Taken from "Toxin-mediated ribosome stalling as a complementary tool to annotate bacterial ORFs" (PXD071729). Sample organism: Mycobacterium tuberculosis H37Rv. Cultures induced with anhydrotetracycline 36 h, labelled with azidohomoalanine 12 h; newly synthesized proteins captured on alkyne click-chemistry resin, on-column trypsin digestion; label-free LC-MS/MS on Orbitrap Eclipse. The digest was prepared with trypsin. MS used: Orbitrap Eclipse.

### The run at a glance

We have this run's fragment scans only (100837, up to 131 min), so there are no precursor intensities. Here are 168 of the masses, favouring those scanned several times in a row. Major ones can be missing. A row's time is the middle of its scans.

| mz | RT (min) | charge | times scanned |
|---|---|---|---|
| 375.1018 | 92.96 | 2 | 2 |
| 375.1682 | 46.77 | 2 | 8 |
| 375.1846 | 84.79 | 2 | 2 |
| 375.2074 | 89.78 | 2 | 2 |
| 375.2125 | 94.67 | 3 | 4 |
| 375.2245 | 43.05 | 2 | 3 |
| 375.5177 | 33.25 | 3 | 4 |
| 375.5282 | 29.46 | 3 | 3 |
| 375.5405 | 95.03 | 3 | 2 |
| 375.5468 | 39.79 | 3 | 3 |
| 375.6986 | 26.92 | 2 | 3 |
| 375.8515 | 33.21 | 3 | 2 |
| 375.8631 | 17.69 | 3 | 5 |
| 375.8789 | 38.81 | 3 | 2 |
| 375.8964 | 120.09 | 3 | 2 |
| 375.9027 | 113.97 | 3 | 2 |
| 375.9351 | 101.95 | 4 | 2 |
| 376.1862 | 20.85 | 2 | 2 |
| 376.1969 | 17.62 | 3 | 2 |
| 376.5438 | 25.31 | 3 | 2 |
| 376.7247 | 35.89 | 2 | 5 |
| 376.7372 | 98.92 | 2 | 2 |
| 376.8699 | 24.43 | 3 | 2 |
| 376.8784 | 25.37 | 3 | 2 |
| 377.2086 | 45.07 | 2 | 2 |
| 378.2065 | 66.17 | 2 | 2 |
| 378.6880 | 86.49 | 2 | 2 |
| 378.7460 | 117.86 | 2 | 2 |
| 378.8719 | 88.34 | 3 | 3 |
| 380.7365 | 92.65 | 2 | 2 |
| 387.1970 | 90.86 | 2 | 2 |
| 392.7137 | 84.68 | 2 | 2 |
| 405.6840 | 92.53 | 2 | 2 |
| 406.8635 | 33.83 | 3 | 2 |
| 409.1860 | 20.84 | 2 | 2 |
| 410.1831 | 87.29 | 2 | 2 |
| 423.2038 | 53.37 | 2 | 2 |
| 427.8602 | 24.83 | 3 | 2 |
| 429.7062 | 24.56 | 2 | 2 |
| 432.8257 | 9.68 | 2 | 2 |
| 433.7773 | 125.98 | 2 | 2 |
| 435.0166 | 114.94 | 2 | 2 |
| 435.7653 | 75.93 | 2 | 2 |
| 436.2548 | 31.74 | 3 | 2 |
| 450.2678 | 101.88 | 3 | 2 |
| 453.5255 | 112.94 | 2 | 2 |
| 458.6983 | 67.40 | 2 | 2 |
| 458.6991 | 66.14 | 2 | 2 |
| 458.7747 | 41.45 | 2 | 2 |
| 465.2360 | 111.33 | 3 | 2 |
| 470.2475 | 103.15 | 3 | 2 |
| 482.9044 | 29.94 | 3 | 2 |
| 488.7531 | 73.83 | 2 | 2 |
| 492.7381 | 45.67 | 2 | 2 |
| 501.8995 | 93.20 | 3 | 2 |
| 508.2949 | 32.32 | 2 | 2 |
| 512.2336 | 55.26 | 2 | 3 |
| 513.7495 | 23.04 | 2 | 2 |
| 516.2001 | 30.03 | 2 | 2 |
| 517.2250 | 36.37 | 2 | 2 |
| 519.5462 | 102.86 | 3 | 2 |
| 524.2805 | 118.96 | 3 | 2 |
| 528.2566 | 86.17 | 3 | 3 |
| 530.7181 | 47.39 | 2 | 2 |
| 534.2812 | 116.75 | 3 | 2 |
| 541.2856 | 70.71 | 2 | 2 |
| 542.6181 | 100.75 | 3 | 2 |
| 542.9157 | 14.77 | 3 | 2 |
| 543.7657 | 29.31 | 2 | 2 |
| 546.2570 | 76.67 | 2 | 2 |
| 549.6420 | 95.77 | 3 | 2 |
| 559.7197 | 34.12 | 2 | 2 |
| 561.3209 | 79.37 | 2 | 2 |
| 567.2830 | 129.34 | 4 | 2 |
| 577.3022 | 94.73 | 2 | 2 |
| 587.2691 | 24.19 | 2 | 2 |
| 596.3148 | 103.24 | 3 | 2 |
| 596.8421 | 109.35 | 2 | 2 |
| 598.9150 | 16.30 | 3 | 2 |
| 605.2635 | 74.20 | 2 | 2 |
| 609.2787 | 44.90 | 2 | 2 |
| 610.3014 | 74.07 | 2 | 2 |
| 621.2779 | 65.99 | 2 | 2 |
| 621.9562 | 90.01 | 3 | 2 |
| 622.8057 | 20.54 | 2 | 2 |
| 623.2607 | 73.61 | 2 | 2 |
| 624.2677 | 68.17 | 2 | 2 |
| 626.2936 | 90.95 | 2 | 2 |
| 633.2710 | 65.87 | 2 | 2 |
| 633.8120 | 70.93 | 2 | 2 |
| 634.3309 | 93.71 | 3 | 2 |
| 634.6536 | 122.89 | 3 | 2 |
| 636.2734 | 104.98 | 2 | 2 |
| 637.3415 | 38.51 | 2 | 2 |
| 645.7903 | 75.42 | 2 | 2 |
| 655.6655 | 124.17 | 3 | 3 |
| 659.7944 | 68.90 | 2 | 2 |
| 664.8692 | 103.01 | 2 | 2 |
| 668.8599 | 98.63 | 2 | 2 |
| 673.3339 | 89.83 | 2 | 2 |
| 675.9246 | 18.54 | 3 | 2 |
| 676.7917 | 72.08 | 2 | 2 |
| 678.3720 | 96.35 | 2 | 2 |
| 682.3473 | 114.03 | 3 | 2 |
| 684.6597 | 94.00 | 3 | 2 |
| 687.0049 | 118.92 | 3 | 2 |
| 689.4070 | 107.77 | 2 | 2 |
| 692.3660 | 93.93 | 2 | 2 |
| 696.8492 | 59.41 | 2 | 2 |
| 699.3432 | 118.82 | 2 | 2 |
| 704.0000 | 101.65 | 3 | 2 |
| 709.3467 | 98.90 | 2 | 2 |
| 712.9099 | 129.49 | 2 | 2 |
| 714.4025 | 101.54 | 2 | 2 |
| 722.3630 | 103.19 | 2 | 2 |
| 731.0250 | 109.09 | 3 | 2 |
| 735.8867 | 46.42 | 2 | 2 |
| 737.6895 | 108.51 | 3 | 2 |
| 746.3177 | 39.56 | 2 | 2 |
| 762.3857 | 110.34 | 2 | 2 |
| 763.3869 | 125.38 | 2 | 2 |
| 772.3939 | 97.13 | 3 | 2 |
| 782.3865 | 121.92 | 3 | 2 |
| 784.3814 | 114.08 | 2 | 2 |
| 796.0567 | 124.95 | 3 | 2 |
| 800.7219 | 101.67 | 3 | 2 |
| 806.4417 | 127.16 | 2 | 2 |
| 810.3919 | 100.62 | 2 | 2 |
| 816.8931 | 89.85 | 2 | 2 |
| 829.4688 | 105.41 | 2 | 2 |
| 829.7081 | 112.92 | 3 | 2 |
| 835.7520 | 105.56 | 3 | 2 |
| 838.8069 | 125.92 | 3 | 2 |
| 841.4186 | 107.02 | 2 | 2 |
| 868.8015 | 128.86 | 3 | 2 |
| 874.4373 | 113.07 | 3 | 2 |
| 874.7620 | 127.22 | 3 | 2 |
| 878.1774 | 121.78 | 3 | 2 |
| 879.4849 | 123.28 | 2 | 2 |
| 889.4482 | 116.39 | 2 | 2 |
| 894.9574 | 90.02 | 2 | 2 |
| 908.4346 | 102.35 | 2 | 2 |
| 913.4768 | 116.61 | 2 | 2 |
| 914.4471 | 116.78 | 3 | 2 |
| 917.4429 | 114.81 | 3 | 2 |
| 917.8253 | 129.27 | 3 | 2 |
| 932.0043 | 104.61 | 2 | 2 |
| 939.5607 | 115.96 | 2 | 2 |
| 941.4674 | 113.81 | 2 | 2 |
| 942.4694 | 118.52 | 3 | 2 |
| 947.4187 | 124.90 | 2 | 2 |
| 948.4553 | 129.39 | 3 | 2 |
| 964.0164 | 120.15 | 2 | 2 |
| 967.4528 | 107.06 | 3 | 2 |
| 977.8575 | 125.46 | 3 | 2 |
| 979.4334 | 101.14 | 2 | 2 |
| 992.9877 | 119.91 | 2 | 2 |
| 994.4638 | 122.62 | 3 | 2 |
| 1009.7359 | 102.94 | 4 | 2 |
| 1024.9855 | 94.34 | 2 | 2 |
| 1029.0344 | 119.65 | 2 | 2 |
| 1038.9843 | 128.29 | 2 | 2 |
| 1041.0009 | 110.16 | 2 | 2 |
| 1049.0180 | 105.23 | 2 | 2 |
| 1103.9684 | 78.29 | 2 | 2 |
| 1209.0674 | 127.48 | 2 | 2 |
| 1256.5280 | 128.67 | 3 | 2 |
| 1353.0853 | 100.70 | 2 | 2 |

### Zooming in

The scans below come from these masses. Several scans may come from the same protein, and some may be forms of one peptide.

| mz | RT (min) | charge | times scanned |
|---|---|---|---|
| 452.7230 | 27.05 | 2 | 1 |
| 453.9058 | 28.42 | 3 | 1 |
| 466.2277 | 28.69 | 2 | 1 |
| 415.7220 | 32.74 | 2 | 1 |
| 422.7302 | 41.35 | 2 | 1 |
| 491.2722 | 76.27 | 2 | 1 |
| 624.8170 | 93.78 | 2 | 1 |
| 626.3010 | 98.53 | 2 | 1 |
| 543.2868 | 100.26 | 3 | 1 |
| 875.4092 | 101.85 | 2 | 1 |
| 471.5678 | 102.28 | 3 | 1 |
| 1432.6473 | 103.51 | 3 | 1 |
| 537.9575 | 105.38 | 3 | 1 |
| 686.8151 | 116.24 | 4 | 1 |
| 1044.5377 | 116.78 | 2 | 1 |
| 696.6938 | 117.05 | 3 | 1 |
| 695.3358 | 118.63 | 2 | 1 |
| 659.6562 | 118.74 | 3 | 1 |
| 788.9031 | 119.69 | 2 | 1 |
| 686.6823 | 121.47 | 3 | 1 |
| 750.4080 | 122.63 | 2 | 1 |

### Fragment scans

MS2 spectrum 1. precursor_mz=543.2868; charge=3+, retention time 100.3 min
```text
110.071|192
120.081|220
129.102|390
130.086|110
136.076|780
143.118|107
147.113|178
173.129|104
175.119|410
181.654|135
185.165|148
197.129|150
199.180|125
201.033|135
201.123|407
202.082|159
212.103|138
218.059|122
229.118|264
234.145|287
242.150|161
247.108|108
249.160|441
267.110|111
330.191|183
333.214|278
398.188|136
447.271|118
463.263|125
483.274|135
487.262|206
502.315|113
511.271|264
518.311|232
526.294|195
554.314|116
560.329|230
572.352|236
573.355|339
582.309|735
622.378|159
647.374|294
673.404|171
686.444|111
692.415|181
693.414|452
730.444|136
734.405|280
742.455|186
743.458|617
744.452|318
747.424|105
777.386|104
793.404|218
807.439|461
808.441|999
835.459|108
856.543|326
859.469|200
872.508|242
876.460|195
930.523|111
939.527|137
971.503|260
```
Fragment ions: 147.113: y1 +K, 234.145: y2 +S, 333.214: y3 +V, 647.374: y6 +SNI, 734.405: y7 +S, 835.459: y8 +T, 398.188: b3 +M(ox)LH, 511.271: b4 +L, 582.309: b5 +A, 793.404: b7 +PN, 129.102: y1-H2O, 130.086: y1-NH3, 197.129: b2-CH4SO, 447.271: b4-CH4SO, 518.311: b5-CH4SO, 483.274: a4, 554.314: a5, 110.071: immonium H
Candidate sequences:
1. M(ox)LHLAPNTSSNIVSK - confident, 99%
From: Iron-sulfur cluster assembly SufBD family protein Rv1461 (Rv1461, P9WFP7)

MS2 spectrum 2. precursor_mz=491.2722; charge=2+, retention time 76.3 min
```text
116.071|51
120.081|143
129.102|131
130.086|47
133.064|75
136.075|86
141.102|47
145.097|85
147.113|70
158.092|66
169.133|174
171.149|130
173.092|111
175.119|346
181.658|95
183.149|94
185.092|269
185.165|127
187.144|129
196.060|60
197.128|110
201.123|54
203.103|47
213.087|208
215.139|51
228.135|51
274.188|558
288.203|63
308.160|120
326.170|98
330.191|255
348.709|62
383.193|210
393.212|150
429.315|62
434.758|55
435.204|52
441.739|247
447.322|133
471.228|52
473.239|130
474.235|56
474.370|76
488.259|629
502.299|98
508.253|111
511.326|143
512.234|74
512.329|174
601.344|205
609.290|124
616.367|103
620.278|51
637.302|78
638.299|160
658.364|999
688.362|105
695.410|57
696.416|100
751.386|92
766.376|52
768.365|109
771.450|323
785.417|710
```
Fragment ions: 175.119: y1 +R, 274.188: y2 +V, 502.299: y4 +LD, 688.362: y6 +AD, 785.417: y7 +P, 393.212: y7²⁺, 441.739: y8²⁺ +P, 197.128: b2 +VP, 158.092: y1-NH3, 169.133: a2, 512.234: int PADLD, 609.290: int PPADLD
Candidate sequences:
1. VPPADLDVR - confident, 99%
From: Probable hydratase (hsaE, I6XHH5)
Likely interfering peptide: DPLGIGAANR (2+, m/z 492.27): 213.087: b2, 326.170: b3, 383.193: b4, 488.259: y5, 601.344: y6, 658.364: y7, 771.450: y8

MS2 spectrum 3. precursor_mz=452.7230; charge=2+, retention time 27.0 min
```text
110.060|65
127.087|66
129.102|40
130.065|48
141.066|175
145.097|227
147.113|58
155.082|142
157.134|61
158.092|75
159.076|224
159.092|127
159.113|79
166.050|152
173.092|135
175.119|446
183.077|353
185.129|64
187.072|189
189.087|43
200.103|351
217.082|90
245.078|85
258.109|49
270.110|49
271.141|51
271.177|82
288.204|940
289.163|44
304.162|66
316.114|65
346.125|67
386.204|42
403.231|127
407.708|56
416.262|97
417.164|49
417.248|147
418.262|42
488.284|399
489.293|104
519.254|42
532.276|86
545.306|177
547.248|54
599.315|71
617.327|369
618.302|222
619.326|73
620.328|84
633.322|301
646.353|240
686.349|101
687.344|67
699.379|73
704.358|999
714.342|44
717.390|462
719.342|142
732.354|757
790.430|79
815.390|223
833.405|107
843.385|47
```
Fragment ions: 175.119: y1 +R, 304.162: y2 +E, 417.248: y3 +L, 488.284: y4 +A, 617.327: y5 +E, 732.354: y6 +D, 833.405: y7 +T, 173.092: b2 +AT, 417.164: b4 +DE, 158.092: y1-NH3, 599.315: y5-H2O, 714.342: y6-H2O, 815.390: y7-H2O, 155.082: b2-H2O, 270.110: b3-H2O, 145.097: a2, 316.114: int DEA, 346.125: int TDE
Candidate sequences:
1. ATDEALER - confident, 99%
From: Beta lactamase like protein (Rv0406c, O86336)
Likely interfering peptide: GEATEQLR (2+, m/z 452.23): 187.072: b2, 258.109: b3, 288.204: y2, 416.262: y3, 545.306: y4, 646.353: y5, 717.390: y6

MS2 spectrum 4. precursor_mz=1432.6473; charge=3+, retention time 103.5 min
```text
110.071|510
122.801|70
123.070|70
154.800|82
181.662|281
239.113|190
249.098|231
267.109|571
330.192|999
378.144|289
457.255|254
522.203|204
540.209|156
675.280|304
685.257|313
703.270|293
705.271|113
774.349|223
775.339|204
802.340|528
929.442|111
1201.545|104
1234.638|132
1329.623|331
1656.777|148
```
Fragment ions: no assignments
Candidate sequences: none found

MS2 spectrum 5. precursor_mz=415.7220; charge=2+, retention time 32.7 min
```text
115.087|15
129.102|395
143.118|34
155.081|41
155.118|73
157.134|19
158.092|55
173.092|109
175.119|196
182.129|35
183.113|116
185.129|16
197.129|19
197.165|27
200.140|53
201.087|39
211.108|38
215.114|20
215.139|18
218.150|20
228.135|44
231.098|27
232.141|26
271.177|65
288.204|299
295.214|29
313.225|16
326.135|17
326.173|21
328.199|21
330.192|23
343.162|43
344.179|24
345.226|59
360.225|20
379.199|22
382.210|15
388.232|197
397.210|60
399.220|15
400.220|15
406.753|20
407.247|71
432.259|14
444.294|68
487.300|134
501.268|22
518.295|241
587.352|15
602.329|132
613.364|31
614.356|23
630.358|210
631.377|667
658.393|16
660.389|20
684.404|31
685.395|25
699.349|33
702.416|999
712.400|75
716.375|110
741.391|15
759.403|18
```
Fragment ions: 175.119: y1 +R, 288.204: y2 +L, 345.226: y3 +G, 444.294: y4 +V, 630.358: y6 +GE, 759.403: y7 +E, 201.087: b2 +AE, 158.092: y1-NH3, 271.177: y2-NH3, 328.199: y3-NH3, 741.391: y7-H2O, 173.092: a2
Candidate sequences:
1. AEGEVGLR - confident, 99%
From: Putative cytochrome P450 140 (cyp140, P9WPL9)
Likely interfering peptide: LNDVGVGR (2+, m/z 415.23): 228.135: b2, 232.141: y2, 343.162: b3, 388.232: y4, 487.300: y5, 602.329: y6, 716.375: y7

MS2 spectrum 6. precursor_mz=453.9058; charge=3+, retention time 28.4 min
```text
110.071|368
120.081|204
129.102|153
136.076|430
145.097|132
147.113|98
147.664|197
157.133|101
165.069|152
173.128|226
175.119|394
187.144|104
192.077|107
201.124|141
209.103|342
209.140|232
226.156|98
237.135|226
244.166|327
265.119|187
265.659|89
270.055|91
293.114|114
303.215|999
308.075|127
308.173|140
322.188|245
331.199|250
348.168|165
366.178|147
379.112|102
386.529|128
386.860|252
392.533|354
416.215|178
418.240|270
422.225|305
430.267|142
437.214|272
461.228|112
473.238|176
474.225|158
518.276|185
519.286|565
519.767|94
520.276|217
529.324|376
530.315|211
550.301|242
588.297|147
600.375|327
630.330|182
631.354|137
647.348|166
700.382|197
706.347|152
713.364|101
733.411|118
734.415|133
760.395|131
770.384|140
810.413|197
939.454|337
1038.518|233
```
Fragment ions: no assignments
Candidate sequences: no confident match

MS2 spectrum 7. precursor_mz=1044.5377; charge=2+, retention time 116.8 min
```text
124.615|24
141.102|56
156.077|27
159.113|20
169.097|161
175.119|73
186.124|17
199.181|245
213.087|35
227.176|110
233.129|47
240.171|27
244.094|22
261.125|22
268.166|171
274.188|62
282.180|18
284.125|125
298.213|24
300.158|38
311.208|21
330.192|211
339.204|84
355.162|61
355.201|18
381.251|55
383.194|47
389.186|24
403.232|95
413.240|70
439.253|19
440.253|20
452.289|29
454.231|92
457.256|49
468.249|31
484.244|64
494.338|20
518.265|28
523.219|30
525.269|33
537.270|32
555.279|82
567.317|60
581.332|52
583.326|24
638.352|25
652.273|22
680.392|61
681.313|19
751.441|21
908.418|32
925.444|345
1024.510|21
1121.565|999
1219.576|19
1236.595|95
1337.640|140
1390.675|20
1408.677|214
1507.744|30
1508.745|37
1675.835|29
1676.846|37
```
Fragment ions: 175.119: y1 +R, 274.188: y2 +V, 403.232: y3 +E, 925.444: y7, 1024.510: y8 +V, 1121.565: y9 +P, 1236.595: y10 +D, 1337.640: y11 +T, 1408.677: y12 +A, 1507.744: y13 +V, 1675.835: y15 +PA, 227.176: b2 +LI, 298.213: b3 +A, 413.240: b4 +D, 581.332: b6 +PA, 680.392: b7 +V, 751.441: b8 +A, 908.418: y7-NH3, 1219.576: y10-NH3, 1390.675: y12-H2O, 199.181: a2, 141.102: int PA-CO, 169.097: int PA, 213.087: int DP, 268.166: int PAV, 284.125: int ADP, 300.158: int IAD, 339.204: int PAVA, 355.162: int ADPA, 383.194: int DPAV, 440.253: int PAVAT, 523.219: int PFYD, 555.279: int PAVATD, 1508.745: y13+i, 1676.846: y15+i
Candidate sequences:
1. LIADPAVATDPVPFYDEVR - confident, 99%
From: Putative cytochrome P450 140 (cyp140, P9WPL9)

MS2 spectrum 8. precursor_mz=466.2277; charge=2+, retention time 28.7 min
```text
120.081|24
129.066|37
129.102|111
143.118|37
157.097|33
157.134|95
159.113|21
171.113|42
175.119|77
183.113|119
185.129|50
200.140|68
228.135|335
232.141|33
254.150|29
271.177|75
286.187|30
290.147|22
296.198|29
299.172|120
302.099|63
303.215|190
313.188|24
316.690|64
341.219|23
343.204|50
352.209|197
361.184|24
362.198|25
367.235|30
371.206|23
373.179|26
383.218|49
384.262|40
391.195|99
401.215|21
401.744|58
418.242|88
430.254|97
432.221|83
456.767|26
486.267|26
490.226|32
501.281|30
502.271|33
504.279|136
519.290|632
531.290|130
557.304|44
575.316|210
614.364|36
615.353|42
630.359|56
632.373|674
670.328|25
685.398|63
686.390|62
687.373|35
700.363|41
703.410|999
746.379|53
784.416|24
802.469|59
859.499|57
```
Fragment ions: 175.119: y1 +R, 232.141: y2 +G, 361.184: y3 +E, 432.221: y4 +A, 531.290: y5 +V, 630.359: y6 +V, 302.099: b3 +N(deam)GE
Candidate sequences:
1. N(deam)GEVVAEGR - fairly confident, 90%
From: Probable hydratase (hsaE, I6XHH5)

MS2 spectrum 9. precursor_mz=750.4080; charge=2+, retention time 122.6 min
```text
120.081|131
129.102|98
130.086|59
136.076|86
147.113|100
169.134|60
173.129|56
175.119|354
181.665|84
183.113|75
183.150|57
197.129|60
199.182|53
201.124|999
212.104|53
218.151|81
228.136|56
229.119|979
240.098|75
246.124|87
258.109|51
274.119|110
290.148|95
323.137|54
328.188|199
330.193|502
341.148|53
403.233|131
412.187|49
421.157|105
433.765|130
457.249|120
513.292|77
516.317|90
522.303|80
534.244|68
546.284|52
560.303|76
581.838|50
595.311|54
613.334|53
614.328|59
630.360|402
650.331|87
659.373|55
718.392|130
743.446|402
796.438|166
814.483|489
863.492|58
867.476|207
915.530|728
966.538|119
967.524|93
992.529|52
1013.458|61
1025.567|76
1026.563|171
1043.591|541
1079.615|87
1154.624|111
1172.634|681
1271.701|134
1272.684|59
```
Fragment ions: 175.119: y1 +R, 290.148: y2 +D, 403.233: y3 +L, 516.317: y4 +L, 630.360: y5 +N, 743.446: y6 +I, 814.483: y7 +A, 915.530: y8 +T, 1043.591: y9 +Q, 522.303: y9²⁺, 1172.634: y10 +E, 1271.701: y11 +V, 229.119: b2 +DL, 328.188: b3 +V, 613.334: y5-NH3, 1026.563: y9-NH3, 513.292: y9-H2O²⁺, 1154.624: y10-H2O, 201.124: a2, 228.136: int IN, 240.098: int EQ-H2O, 258.109: int EQ
Candidate sequences:
1. DLVEQTAINLLDR - confident, 99%
From: Putative cytochrome P450 140 (cyp140, P9WPL9)
Likely interfering peptide: SWM(ox)LVAHVDQVAK (2+, m/z 750.39): 147.113: y1, 218.151: y2, 274.119: b2, 421.157: b3, 534.244: b4, 560.303: y5, 659.373: y6, 796.438: y7, 867.476: y8, 966.538: y9

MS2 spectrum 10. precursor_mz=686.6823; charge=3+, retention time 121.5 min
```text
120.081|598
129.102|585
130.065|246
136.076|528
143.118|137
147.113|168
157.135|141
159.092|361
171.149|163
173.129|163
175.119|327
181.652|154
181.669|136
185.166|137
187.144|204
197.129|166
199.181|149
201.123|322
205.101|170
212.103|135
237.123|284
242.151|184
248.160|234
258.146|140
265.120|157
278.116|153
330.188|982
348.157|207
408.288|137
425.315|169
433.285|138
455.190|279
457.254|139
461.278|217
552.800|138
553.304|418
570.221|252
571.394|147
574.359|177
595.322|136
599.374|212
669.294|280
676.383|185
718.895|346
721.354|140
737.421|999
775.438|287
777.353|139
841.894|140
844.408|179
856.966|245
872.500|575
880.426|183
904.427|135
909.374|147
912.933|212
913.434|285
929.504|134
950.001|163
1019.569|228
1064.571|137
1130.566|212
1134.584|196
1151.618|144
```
Fragment ions: 147.113: y1 +K, 248.160: y2 +T, 574.359: y5 +NLV, 737.421: y6 +Y, 1064.571: y9 +NNV, 1151.618: y10 +S, 265.120: b2 +YT, 721.354: b6, 129.102: y1-H2O, 1134.584: y10-NH3, 348.157: b3-H2O, 237.123: a2, 136.076: immonium Y, 159.092: immonium W
Candidate sequences:
1. YTTIQNWSNNVYNLVTK - confident, 99%
From: Iron-sulfur cluster assembly SufBD family protein Rv1461 (Rv1461, P9WFP7)

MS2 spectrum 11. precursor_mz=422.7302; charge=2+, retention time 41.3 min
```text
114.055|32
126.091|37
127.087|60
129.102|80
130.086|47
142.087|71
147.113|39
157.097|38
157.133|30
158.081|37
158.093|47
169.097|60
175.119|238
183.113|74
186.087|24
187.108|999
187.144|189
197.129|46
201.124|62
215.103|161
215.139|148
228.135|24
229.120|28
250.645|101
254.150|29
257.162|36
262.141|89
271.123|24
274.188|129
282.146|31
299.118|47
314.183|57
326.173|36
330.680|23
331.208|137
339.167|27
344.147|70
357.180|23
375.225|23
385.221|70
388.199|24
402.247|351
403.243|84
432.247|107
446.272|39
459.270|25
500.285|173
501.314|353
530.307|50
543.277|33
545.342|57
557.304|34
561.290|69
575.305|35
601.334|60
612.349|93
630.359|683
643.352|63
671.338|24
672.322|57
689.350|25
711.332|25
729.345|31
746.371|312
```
Fragment ions: 175.119: y1 +R, 274.188: y2 +V, 331.208: y3 +G, 402.247: y4 +A, 501.314: y5 +V, 630.359: y6 +E, 215.103: b2 +DV, 344.147: b3 +E, 158.093: y1-NH3, 257.162: y2-NH3, 314.183: y3-NH3, 385.221: y4-NH3, 612.349: y6-H2O, 187.108: a2, 129.102: int GV-CO, 157.097: int GV, 201.124: int VE-CO, 228.135: int VAG, 229.120: int VE, 357.180: int EVAG
Candidate sequences:
1. DVEVAGVR - confident, 99%
From: Putative cytochrome P450 140 (cyp140, P9WPL9)

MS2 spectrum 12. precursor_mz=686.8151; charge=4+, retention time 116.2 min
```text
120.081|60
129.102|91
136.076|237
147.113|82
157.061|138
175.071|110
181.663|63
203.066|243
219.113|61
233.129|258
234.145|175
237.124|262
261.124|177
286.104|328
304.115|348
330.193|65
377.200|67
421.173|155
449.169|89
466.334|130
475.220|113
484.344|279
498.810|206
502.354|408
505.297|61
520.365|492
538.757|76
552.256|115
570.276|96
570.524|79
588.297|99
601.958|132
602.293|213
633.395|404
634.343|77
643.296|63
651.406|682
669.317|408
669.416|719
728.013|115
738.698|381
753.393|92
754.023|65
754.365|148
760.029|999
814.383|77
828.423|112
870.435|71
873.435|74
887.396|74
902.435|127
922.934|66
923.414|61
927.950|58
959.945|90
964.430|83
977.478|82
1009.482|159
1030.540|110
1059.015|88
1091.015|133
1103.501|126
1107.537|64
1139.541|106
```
Fragment ions: 147.113: y1 +K, 234.145: y2 +S, 505.297: y5 +ATV, 634.343: y6 +E, 828.423: y8 +GH, 538.757: y10²⁺ +TM(ox), 588.297: y11²⁺ +V, 902.435: y16²⁺, 601.958: y16³⁺, 959.945: y17²⁺ +D, 1009.482: y18²⁺ +V, 1091.015: y19²⁺ +Y, 1139.541: y20²⁺ +P, 760.029: y20³⁺, 814.383: y21³⁺ +Y, 203.066: b2 +SD, 304.115: b3 +T, 129.102: y1-H2O, 753.393: y7-H2O, 377.200: y7-H2O²⁺, 870.435: y16-CH4SO²⁺, 927.950: y17-CH4SO²⁺, 977.478: y18-CH4SO²⁺, 1059.015: y19-CH4SO²⁺, 1107.537: y20-CH4SO²⁺, 286.104: b3-H2O, 449.169: b4-H2O, 175.071: a2, 475.220: int PYVD, 136.076: immonium Y, 602.293: y16³⁺+i
Candidate sequences:
1. SDTYPYVDIREDDVTM(ox)GHEATVSK - confident, 99%
From: Iron-sulfur cluster assembly SufBD family protein Rv1461 (Rv1461, P9WFP7)

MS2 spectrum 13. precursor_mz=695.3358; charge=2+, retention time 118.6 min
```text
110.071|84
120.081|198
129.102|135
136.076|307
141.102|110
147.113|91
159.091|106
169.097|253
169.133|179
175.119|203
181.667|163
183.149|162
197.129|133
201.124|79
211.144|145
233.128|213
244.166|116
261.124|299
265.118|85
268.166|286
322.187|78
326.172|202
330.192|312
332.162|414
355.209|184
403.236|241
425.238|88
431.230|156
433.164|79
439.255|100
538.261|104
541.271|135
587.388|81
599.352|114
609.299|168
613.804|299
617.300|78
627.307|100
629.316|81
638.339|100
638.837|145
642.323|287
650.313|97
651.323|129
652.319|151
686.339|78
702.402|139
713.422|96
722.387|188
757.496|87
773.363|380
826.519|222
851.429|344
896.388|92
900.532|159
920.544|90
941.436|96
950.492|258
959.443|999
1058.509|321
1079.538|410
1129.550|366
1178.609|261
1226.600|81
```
Fragment ions: 147.113: y1 +K, 355.209: y3 +HA, 541.271: y5 +GE, 642.323: y6 +T, 773.363: y7 +M, 959.443: y8 +W, 1058.509: y9 +V, 1129.550: y10 +A, 1226.600: y11 +P, 613.804: y11²⁺, 261.124: b2 +YP, 332.162: b3 +A, 431.230: b4 +V, 129.102: y1-H2O, 201.124: y2-NH3, 941.436: y8-H2O, 233.128: a2, 403.236: a4, 141.102: int PA-CO, 169.097: int PA, 268.166: int PAV, 686.339: int PAVWMT, 110.071: immonium H, 136.076: immonium Y, 159.091: immonium W
Candidate sequences:
1. YPAVWMTGEHAK - confident, 99%
From: Iron-sulfur cluster assembly SufBD family protein Rv1461 (Rv1461, P9WFP7)
Likely interfering peptide: LPVEVELASEFR (2+, m/z 694.88): 175.119: y1, 211.144: b2, 322.187: y2, 439.255: b4, 538.261: y4, 609.299: y5, 722.387: y6, 851.429: y7, 950.492: y8, 1079.538: y9, 1178.609: y10

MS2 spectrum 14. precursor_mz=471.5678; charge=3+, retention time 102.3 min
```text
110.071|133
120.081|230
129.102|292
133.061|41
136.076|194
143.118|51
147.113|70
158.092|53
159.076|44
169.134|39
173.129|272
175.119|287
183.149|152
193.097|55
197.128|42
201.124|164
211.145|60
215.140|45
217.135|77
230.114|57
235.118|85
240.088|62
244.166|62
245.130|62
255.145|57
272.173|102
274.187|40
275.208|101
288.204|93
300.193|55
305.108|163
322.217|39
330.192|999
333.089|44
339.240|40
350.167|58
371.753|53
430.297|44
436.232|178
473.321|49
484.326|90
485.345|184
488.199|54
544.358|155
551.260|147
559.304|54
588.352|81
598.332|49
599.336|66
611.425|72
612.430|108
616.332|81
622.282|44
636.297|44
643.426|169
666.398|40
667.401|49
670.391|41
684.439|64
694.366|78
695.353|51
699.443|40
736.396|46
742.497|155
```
Fragment ions: 147.113: y1 +K, 275.208: y2 +K, 485.345: y4 +PI, 333.089: b3 +DC(cam)G, 129.102: y1-H2O, 120.081: immonium F, 136.076: immonium Y
Candidate sequences:
1. DC(cam)GDYFAVPIKK - fairly confident, 90%
From: Iron-sulfur cluster assembly SufBD family protein Rv1461 (Rv1461, P9WFP7)

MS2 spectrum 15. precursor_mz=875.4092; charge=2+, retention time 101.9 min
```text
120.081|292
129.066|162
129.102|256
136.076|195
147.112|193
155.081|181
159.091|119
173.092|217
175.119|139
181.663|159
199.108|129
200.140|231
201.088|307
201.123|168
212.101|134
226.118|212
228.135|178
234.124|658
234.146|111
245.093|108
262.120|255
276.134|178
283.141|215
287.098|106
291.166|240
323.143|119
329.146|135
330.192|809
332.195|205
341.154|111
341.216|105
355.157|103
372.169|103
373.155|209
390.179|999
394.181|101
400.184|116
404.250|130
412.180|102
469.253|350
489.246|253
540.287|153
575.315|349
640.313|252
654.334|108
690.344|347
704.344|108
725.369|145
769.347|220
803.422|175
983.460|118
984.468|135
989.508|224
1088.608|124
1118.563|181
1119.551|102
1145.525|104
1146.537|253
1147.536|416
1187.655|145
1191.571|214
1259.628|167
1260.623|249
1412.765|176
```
Fragment ions: 147.112: y1 +K, 234.146: y2 +S, 291.166: y3 +G, 404.250: y4 +I, 575.315: y6 +GN, 690.344: y7 +D, 803.422: y8 +I, 989.508: y9 +W, 1118.563: y10 +E, 201.088: b2 +AE, 329.146: b4 +AG, 400.184: b5 +A, 129.102: y1-H2O, 173.092: a2, 287.098: int DGN, 159.091: immonium W
Candidate sequences:
1. AEAGATMEWIDGNIGSK - confident, 99%
From: Iron-sulfur cluster assembly SufBD family protein Rv1461 (Rv1461, P9WFP7)
Likely interfering peptide: NFQVIYEQANAHGQK (2+, m/z 873.93): 262.120: b2, 332.195: y3, 390.179: b3, 469.253: y4, 489.246: b4, 540.287: y5, 654.334: y6, 725.369: y7

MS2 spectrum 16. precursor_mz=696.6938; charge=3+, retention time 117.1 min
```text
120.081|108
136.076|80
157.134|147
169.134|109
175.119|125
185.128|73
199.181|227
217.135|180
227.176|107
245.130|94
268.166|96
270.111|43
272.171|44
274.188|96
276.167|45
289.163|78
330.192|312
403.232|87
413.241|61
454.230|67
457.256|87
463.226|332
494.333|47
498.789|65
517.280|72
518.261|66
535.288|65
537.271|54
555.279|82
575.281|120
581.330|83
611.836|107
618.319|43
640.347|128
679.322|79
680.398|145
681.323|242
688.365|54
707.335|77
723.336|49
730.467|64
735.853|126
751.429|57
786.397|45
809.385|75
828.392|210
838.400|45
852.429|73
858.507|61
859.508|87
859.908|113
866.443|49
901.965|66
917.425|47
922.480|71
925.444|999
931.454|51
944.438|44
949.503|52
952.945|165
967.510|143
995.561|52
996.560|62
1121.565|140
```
Same neutral mass as scan 7, at another charge and at about the same time. The peaks in common include scan 7's b6, b7, b8, y1, y2, y3, y7 and y9.
Fragment ions: 175.119: y1 +R, 274.188: y2 +V, 403.232: y3 +E, 518.261: y4 +D, 681.323: y5 +Y, 828.392: y6 +F, 925.444: y7 +P, 463.226: y7²⁺, 1121.565: y9 +PV, 931.454: y17²⁺, 227.176: b2 +LI, 413.241: b4 +AD, 581.330: b6 +PA, 680.398: b7 +V, 751.429: b8 +A, 967.510: b10 +TD, 949.503: b10-H2O, 199.181: a2, 157.134: int IA-CO, 185.128: int IA, 217.135: int PF-CO, 245.130: int PF, 268.166: int PAV, 555.279: int PAVATD, 120.081: immonium F, 136.076: immonium Y
Candidate sequences:
1. LIADPAVATDPVPFYDEVR - confident, 99%
From: Putative cytochrome P450 140 (cyp140, P9WPL9)

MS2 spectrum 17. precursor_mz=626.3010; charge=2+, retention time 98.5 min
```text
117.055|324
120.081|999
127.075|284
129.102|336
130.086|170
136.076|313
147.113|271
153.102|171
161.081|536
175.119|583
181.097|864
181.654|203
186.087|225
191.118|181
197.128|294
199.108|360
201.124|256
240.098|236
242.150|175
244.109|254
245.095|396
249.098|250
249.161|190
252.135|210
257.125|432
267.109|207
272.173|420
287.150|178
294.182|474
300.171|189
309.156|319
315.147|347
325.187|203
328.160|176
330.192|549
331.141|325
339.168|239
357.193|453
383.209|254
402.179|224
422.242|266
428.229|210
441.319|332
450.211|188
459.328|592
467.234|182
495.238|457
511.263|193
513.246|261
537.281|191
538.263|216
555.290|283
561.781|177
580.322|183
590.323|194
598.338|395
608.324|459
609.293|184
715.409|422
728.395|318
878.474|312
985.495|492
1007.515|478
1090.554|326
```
Fragment ions: 175.119: y1 +R, 715.409: y6, 878.474: y7 +Y, 1007.515: y8 +E, 245.095: b2 +PM(ox), 1090.554: y9-CH4SO, 181.097: b2-CH4SO, 136.076: immonium Y
Candidate sequences:
1. PM(ox)EYALELNR - tentative, 45%
2. EHGAEPDLLDR - doubtful, 25%
3. something unlisted - doubtful, 30%
More than one sequence is compatible with the scan.
From: Iron-sulfur cluster assembly SufBD family protein Rv1461 (Rv1461, P9WFP7), if the peptide is right

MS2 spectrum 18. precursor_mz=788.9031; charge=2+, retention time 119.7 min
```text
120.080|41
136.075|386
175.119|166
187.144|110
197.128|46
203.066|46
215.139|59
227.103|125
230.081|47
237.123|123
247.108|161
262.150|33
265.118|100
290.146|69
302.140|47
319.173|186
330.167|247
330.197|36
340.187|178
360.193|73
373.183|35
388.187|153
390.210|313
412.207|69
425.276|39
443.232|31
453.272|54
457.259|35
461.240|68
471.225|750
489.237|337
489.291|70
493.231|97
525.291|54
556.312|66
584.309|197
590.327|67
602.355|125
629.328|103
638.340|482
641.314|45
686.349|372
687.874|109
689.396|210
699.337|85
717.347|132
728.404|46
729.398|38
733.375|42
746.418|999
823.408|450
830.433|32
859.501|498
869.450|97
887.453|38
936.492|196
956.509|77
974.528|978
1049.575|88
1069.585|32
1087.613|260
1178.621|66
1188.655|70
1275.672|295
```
Fragment ions: 175.119: y1 +R, 290.146: y2 +D, 629.328: y5 +PLE, 686.349: y6 +G, 823.408: y7 +H, 412.207: y7²⁺, 936.492: y8 +I, 1049.575: y9 +L, 525.291: y9²⁺, 1178.621: y10 +E, 1275.672: y11 +P, 638.340: y11²⁺, 687.874: y12²⁺ +V, 203.066: b2 +SD, 641.314: b6, 340.187: int PEL, 453.272: int PELI, 590.327: int PELIH
Candidate sequences:
1. SDVPELIHGPLEDR - confident, 99%
From: Aminomethyltransferase (gcvT, P9WN51)

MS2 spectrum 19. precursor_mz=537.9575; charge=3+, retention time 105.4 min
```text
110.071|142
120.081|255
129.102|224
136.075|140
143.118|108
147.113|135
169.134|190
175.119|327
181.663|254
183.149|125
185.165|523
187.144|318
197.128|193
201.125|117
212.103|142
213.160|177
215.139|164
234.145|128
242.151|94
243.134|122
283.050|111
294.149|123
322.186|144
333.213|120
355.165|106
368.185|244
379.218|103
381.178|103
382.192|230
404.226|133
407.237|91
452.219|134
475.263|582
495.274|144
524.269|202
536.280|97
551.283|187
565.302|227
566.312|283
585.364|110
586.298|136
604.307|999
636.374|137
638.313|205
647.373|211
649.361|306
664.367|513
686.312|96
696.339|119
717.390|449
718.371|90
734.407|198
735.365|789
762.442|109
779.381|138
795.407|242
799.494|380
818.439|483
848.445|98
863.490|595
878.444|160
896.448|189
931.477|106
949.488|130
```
Against scan 1, this peptide measures about 15.99 Da lighter. Recurring here: scan 1's y1, y2, y3, y6 and y7. Shifted by that mass: scan 1's b3 to 382.192, b4 to 495.274, b5 to 566.312.
Fragment ions: 147.113: y1 +K, 234.145: y2 +S, 333.213: y3 +V, 647.373: y6 +SNI, 734.407: y7 +S, 949.488: y9 +NT, 382.192: b3 +MLH, 495.274: b4 +L, 566.312: b5 +A, 129.102: y1-H2O, 215.139: y4-NH3²⁺, 931.477: y9-H2O, 322.186: int HLA, 110.071: immonium H
Candidate sequences:
1. MLHLAPNTSSNIVSK - confident, 99%
From: Iron-sulfur cluster assembly SufBD family protein Rv1461 (Rv1461, P9WFP7)

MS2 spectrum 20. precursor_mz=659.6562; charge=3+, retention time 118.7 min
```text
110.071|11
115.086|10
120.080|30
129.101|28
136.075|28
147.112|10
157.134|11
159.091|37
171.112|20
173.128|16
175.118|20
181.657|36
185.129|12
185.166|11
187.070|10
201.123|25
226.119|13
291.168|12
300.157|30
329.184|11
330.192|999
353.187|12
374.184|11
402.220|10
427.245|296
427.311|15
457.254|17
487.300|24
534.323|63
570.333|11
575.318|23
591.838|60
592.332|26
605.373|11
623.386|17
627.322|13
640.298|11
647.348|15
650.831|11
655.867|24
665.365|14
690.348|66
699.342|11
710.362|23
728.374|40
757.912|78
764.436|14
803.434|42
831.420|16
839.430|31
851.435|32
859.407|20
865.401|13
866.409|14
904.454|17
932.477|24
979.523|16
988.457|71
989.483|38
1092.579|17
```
Compared with scan 15, the neutral mass is about 227.14 Da heavier. Recurring here: that scan's y1, y3, y6, y7 and y8. Shifted by that mass: that scan's b5 to 627.322 (b7 here).
Fragment ions: 147.112: y1 +K, 291.168: y3 +GS, 575.318: y6 +GNI, 690.348: y7 +D, 803.434: y8 +I, 402.220: y8²⁺, 627.322: b7, 728.374: b8 +T, 859.407: b9 +M, 988.457: b10 +E, 129.101: y1-H2O, 866.409: y17-H2O²⁺, 710.362: b8-H2O, 831.420: a9, 159.091: immonium W
Candidate sequences:
1. ARAEAGATMEWIDGNIGSK - fairly confident, 90%
From: Iron-sulfur cluster assembly SufBD family protein Rv1461 (Rv1461, P9WFP7)

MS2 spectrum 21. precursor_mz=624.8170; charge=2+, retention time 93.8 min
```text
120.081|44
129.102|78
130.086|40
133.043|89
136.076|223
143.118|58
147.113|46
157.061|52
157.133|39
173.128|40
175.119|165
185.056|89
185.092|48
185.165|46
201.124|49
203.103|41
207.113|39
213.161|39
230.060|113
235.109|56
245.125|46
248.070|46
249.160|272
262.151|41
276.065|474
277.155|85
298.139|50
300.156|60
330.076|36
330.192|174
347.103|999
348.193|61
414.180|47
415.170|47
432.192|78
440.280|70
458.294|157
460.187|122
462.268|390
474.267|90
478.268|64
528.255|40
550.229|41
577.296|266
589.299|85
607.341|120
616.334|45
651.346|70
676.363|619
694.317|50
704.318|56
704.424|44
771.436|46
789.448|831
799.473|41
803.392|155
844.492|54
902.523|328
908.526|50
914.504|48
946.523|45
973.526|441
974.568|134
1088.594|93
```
Fragment ions: 175.119: y1 +R, 262.151: y2 +S, 462.268: y4 +TV, 577.296: y5 +D, 676.363: y6 +V, 789.448: y7 +L, 1088.594: y10 +DAL, 276.065: b2 +C(cam)D, 347.103: b3 +A, 460.187: b4 +L, 245.125: y2-NH3, 771.436: y7-H2O, 133.043: a1, 248.070: a2, 432.192: a4, 173.128: int TV-CO, 185.165: int LV-CO, 201.124: int TV, 213.161: int LV, 300.156: int DAL
Candidate sequences:
1. C(cam)DALLVDTVSR - confident, 99%
From: Iron-sulfur cluster assembly SufBD family protein Rv1461 (Rv1461, P9WFP7)
Likely interfering peptide: YIAVVDDVAER (2+, m/z 625.32): 277.155: b2, 348.193: b3, 474.267: y4, 589.299: y5, 704.318: y6, 803.392: y7

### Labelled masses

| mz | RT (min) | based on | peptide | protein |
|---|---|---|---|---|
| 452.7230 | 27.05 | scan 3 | ATDEALER | Beta lactamase like protein (O86336) |
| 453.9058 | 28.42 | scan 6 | unassigned | - |
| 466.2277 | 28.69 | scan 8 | N(deam)GEVVAEGR | hsaE |
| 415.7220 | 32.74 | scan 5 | AEGEVGLR | cyp140 |
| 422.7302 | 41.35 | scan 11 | DVEVAGVR | cyp140 |
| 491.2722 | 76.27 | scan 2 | VPPADLDVR | hsaE |
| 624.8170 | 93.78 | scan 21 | C(cam)DALLVDTVSR | Rv1461 |
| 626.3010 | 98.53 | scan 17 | PM(ox)EYALELNR (only a guess) | Rv1461, if the peptide is right |
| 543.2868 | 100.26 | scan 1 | M(ox)LHLAPNTSSNIVSK | Rv1461 |
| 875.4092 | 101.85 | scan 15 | AEAGATMEWIDGNIGSK | Rv1461 |
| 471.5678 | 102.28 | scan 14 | DC(cam)GDYFAVPIKK | Rv1461 |
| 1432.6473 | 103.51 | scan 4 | unassigned | - |
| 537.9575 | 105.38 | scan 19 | MLHLAPNTSSNIVSK | Rv1461 |
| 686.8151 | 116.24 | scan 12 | SDTYPYVDIREDDVTM(ox)GHEATVSK | Rv1461 |
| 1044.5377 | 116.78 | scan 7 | LIADPAVATDPVPFYDEVR | cyp140 |
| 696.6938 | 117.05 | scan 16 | LIADPAVATDPVPFYDEVR | cyp140 |
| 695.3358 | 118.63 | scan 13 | YPAVWMTGEHAK | Rv1461 |
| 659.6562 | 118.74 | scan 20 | ARAEAGATMEWIDGNIGSK | Rv1461 |
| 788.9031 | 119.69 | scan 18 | SDVPELIHGPLEDR | gcvT |
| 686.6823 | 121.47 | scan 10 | YTTIQNWSNNVYNLVTK | Rv1461 |
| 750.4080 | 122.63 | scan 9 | DLVEQTAINLLDR | cyp140 |

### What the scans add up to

- Scans 1, 10, 12, 13, 14, 15, 19, 20 and 21: 8 peptides of Iron-sulfur cluster assembly SufBD family protein Rv1461 (Rv1461, P9WFP7). These scans cover residues 570-581, 639-655, 657-675, 680-691, 712-726 and 756-790 of its 846 residues. Scan 17 may belong here too.
- Scans 2 and 8: 2 peptides of Probable hydratase (hsaE, I6XHH5). These scans cover residues 172-180 and 189-197 of its 261 residues.
- Scans 5, 7, 9, 11 and 16: 4 peptides of Putative cytochrome P450 140 (cyp140, P9WPL9). These scans cover residues 31-49, 140-152, 327-334 and 389-396 of its 438 residues.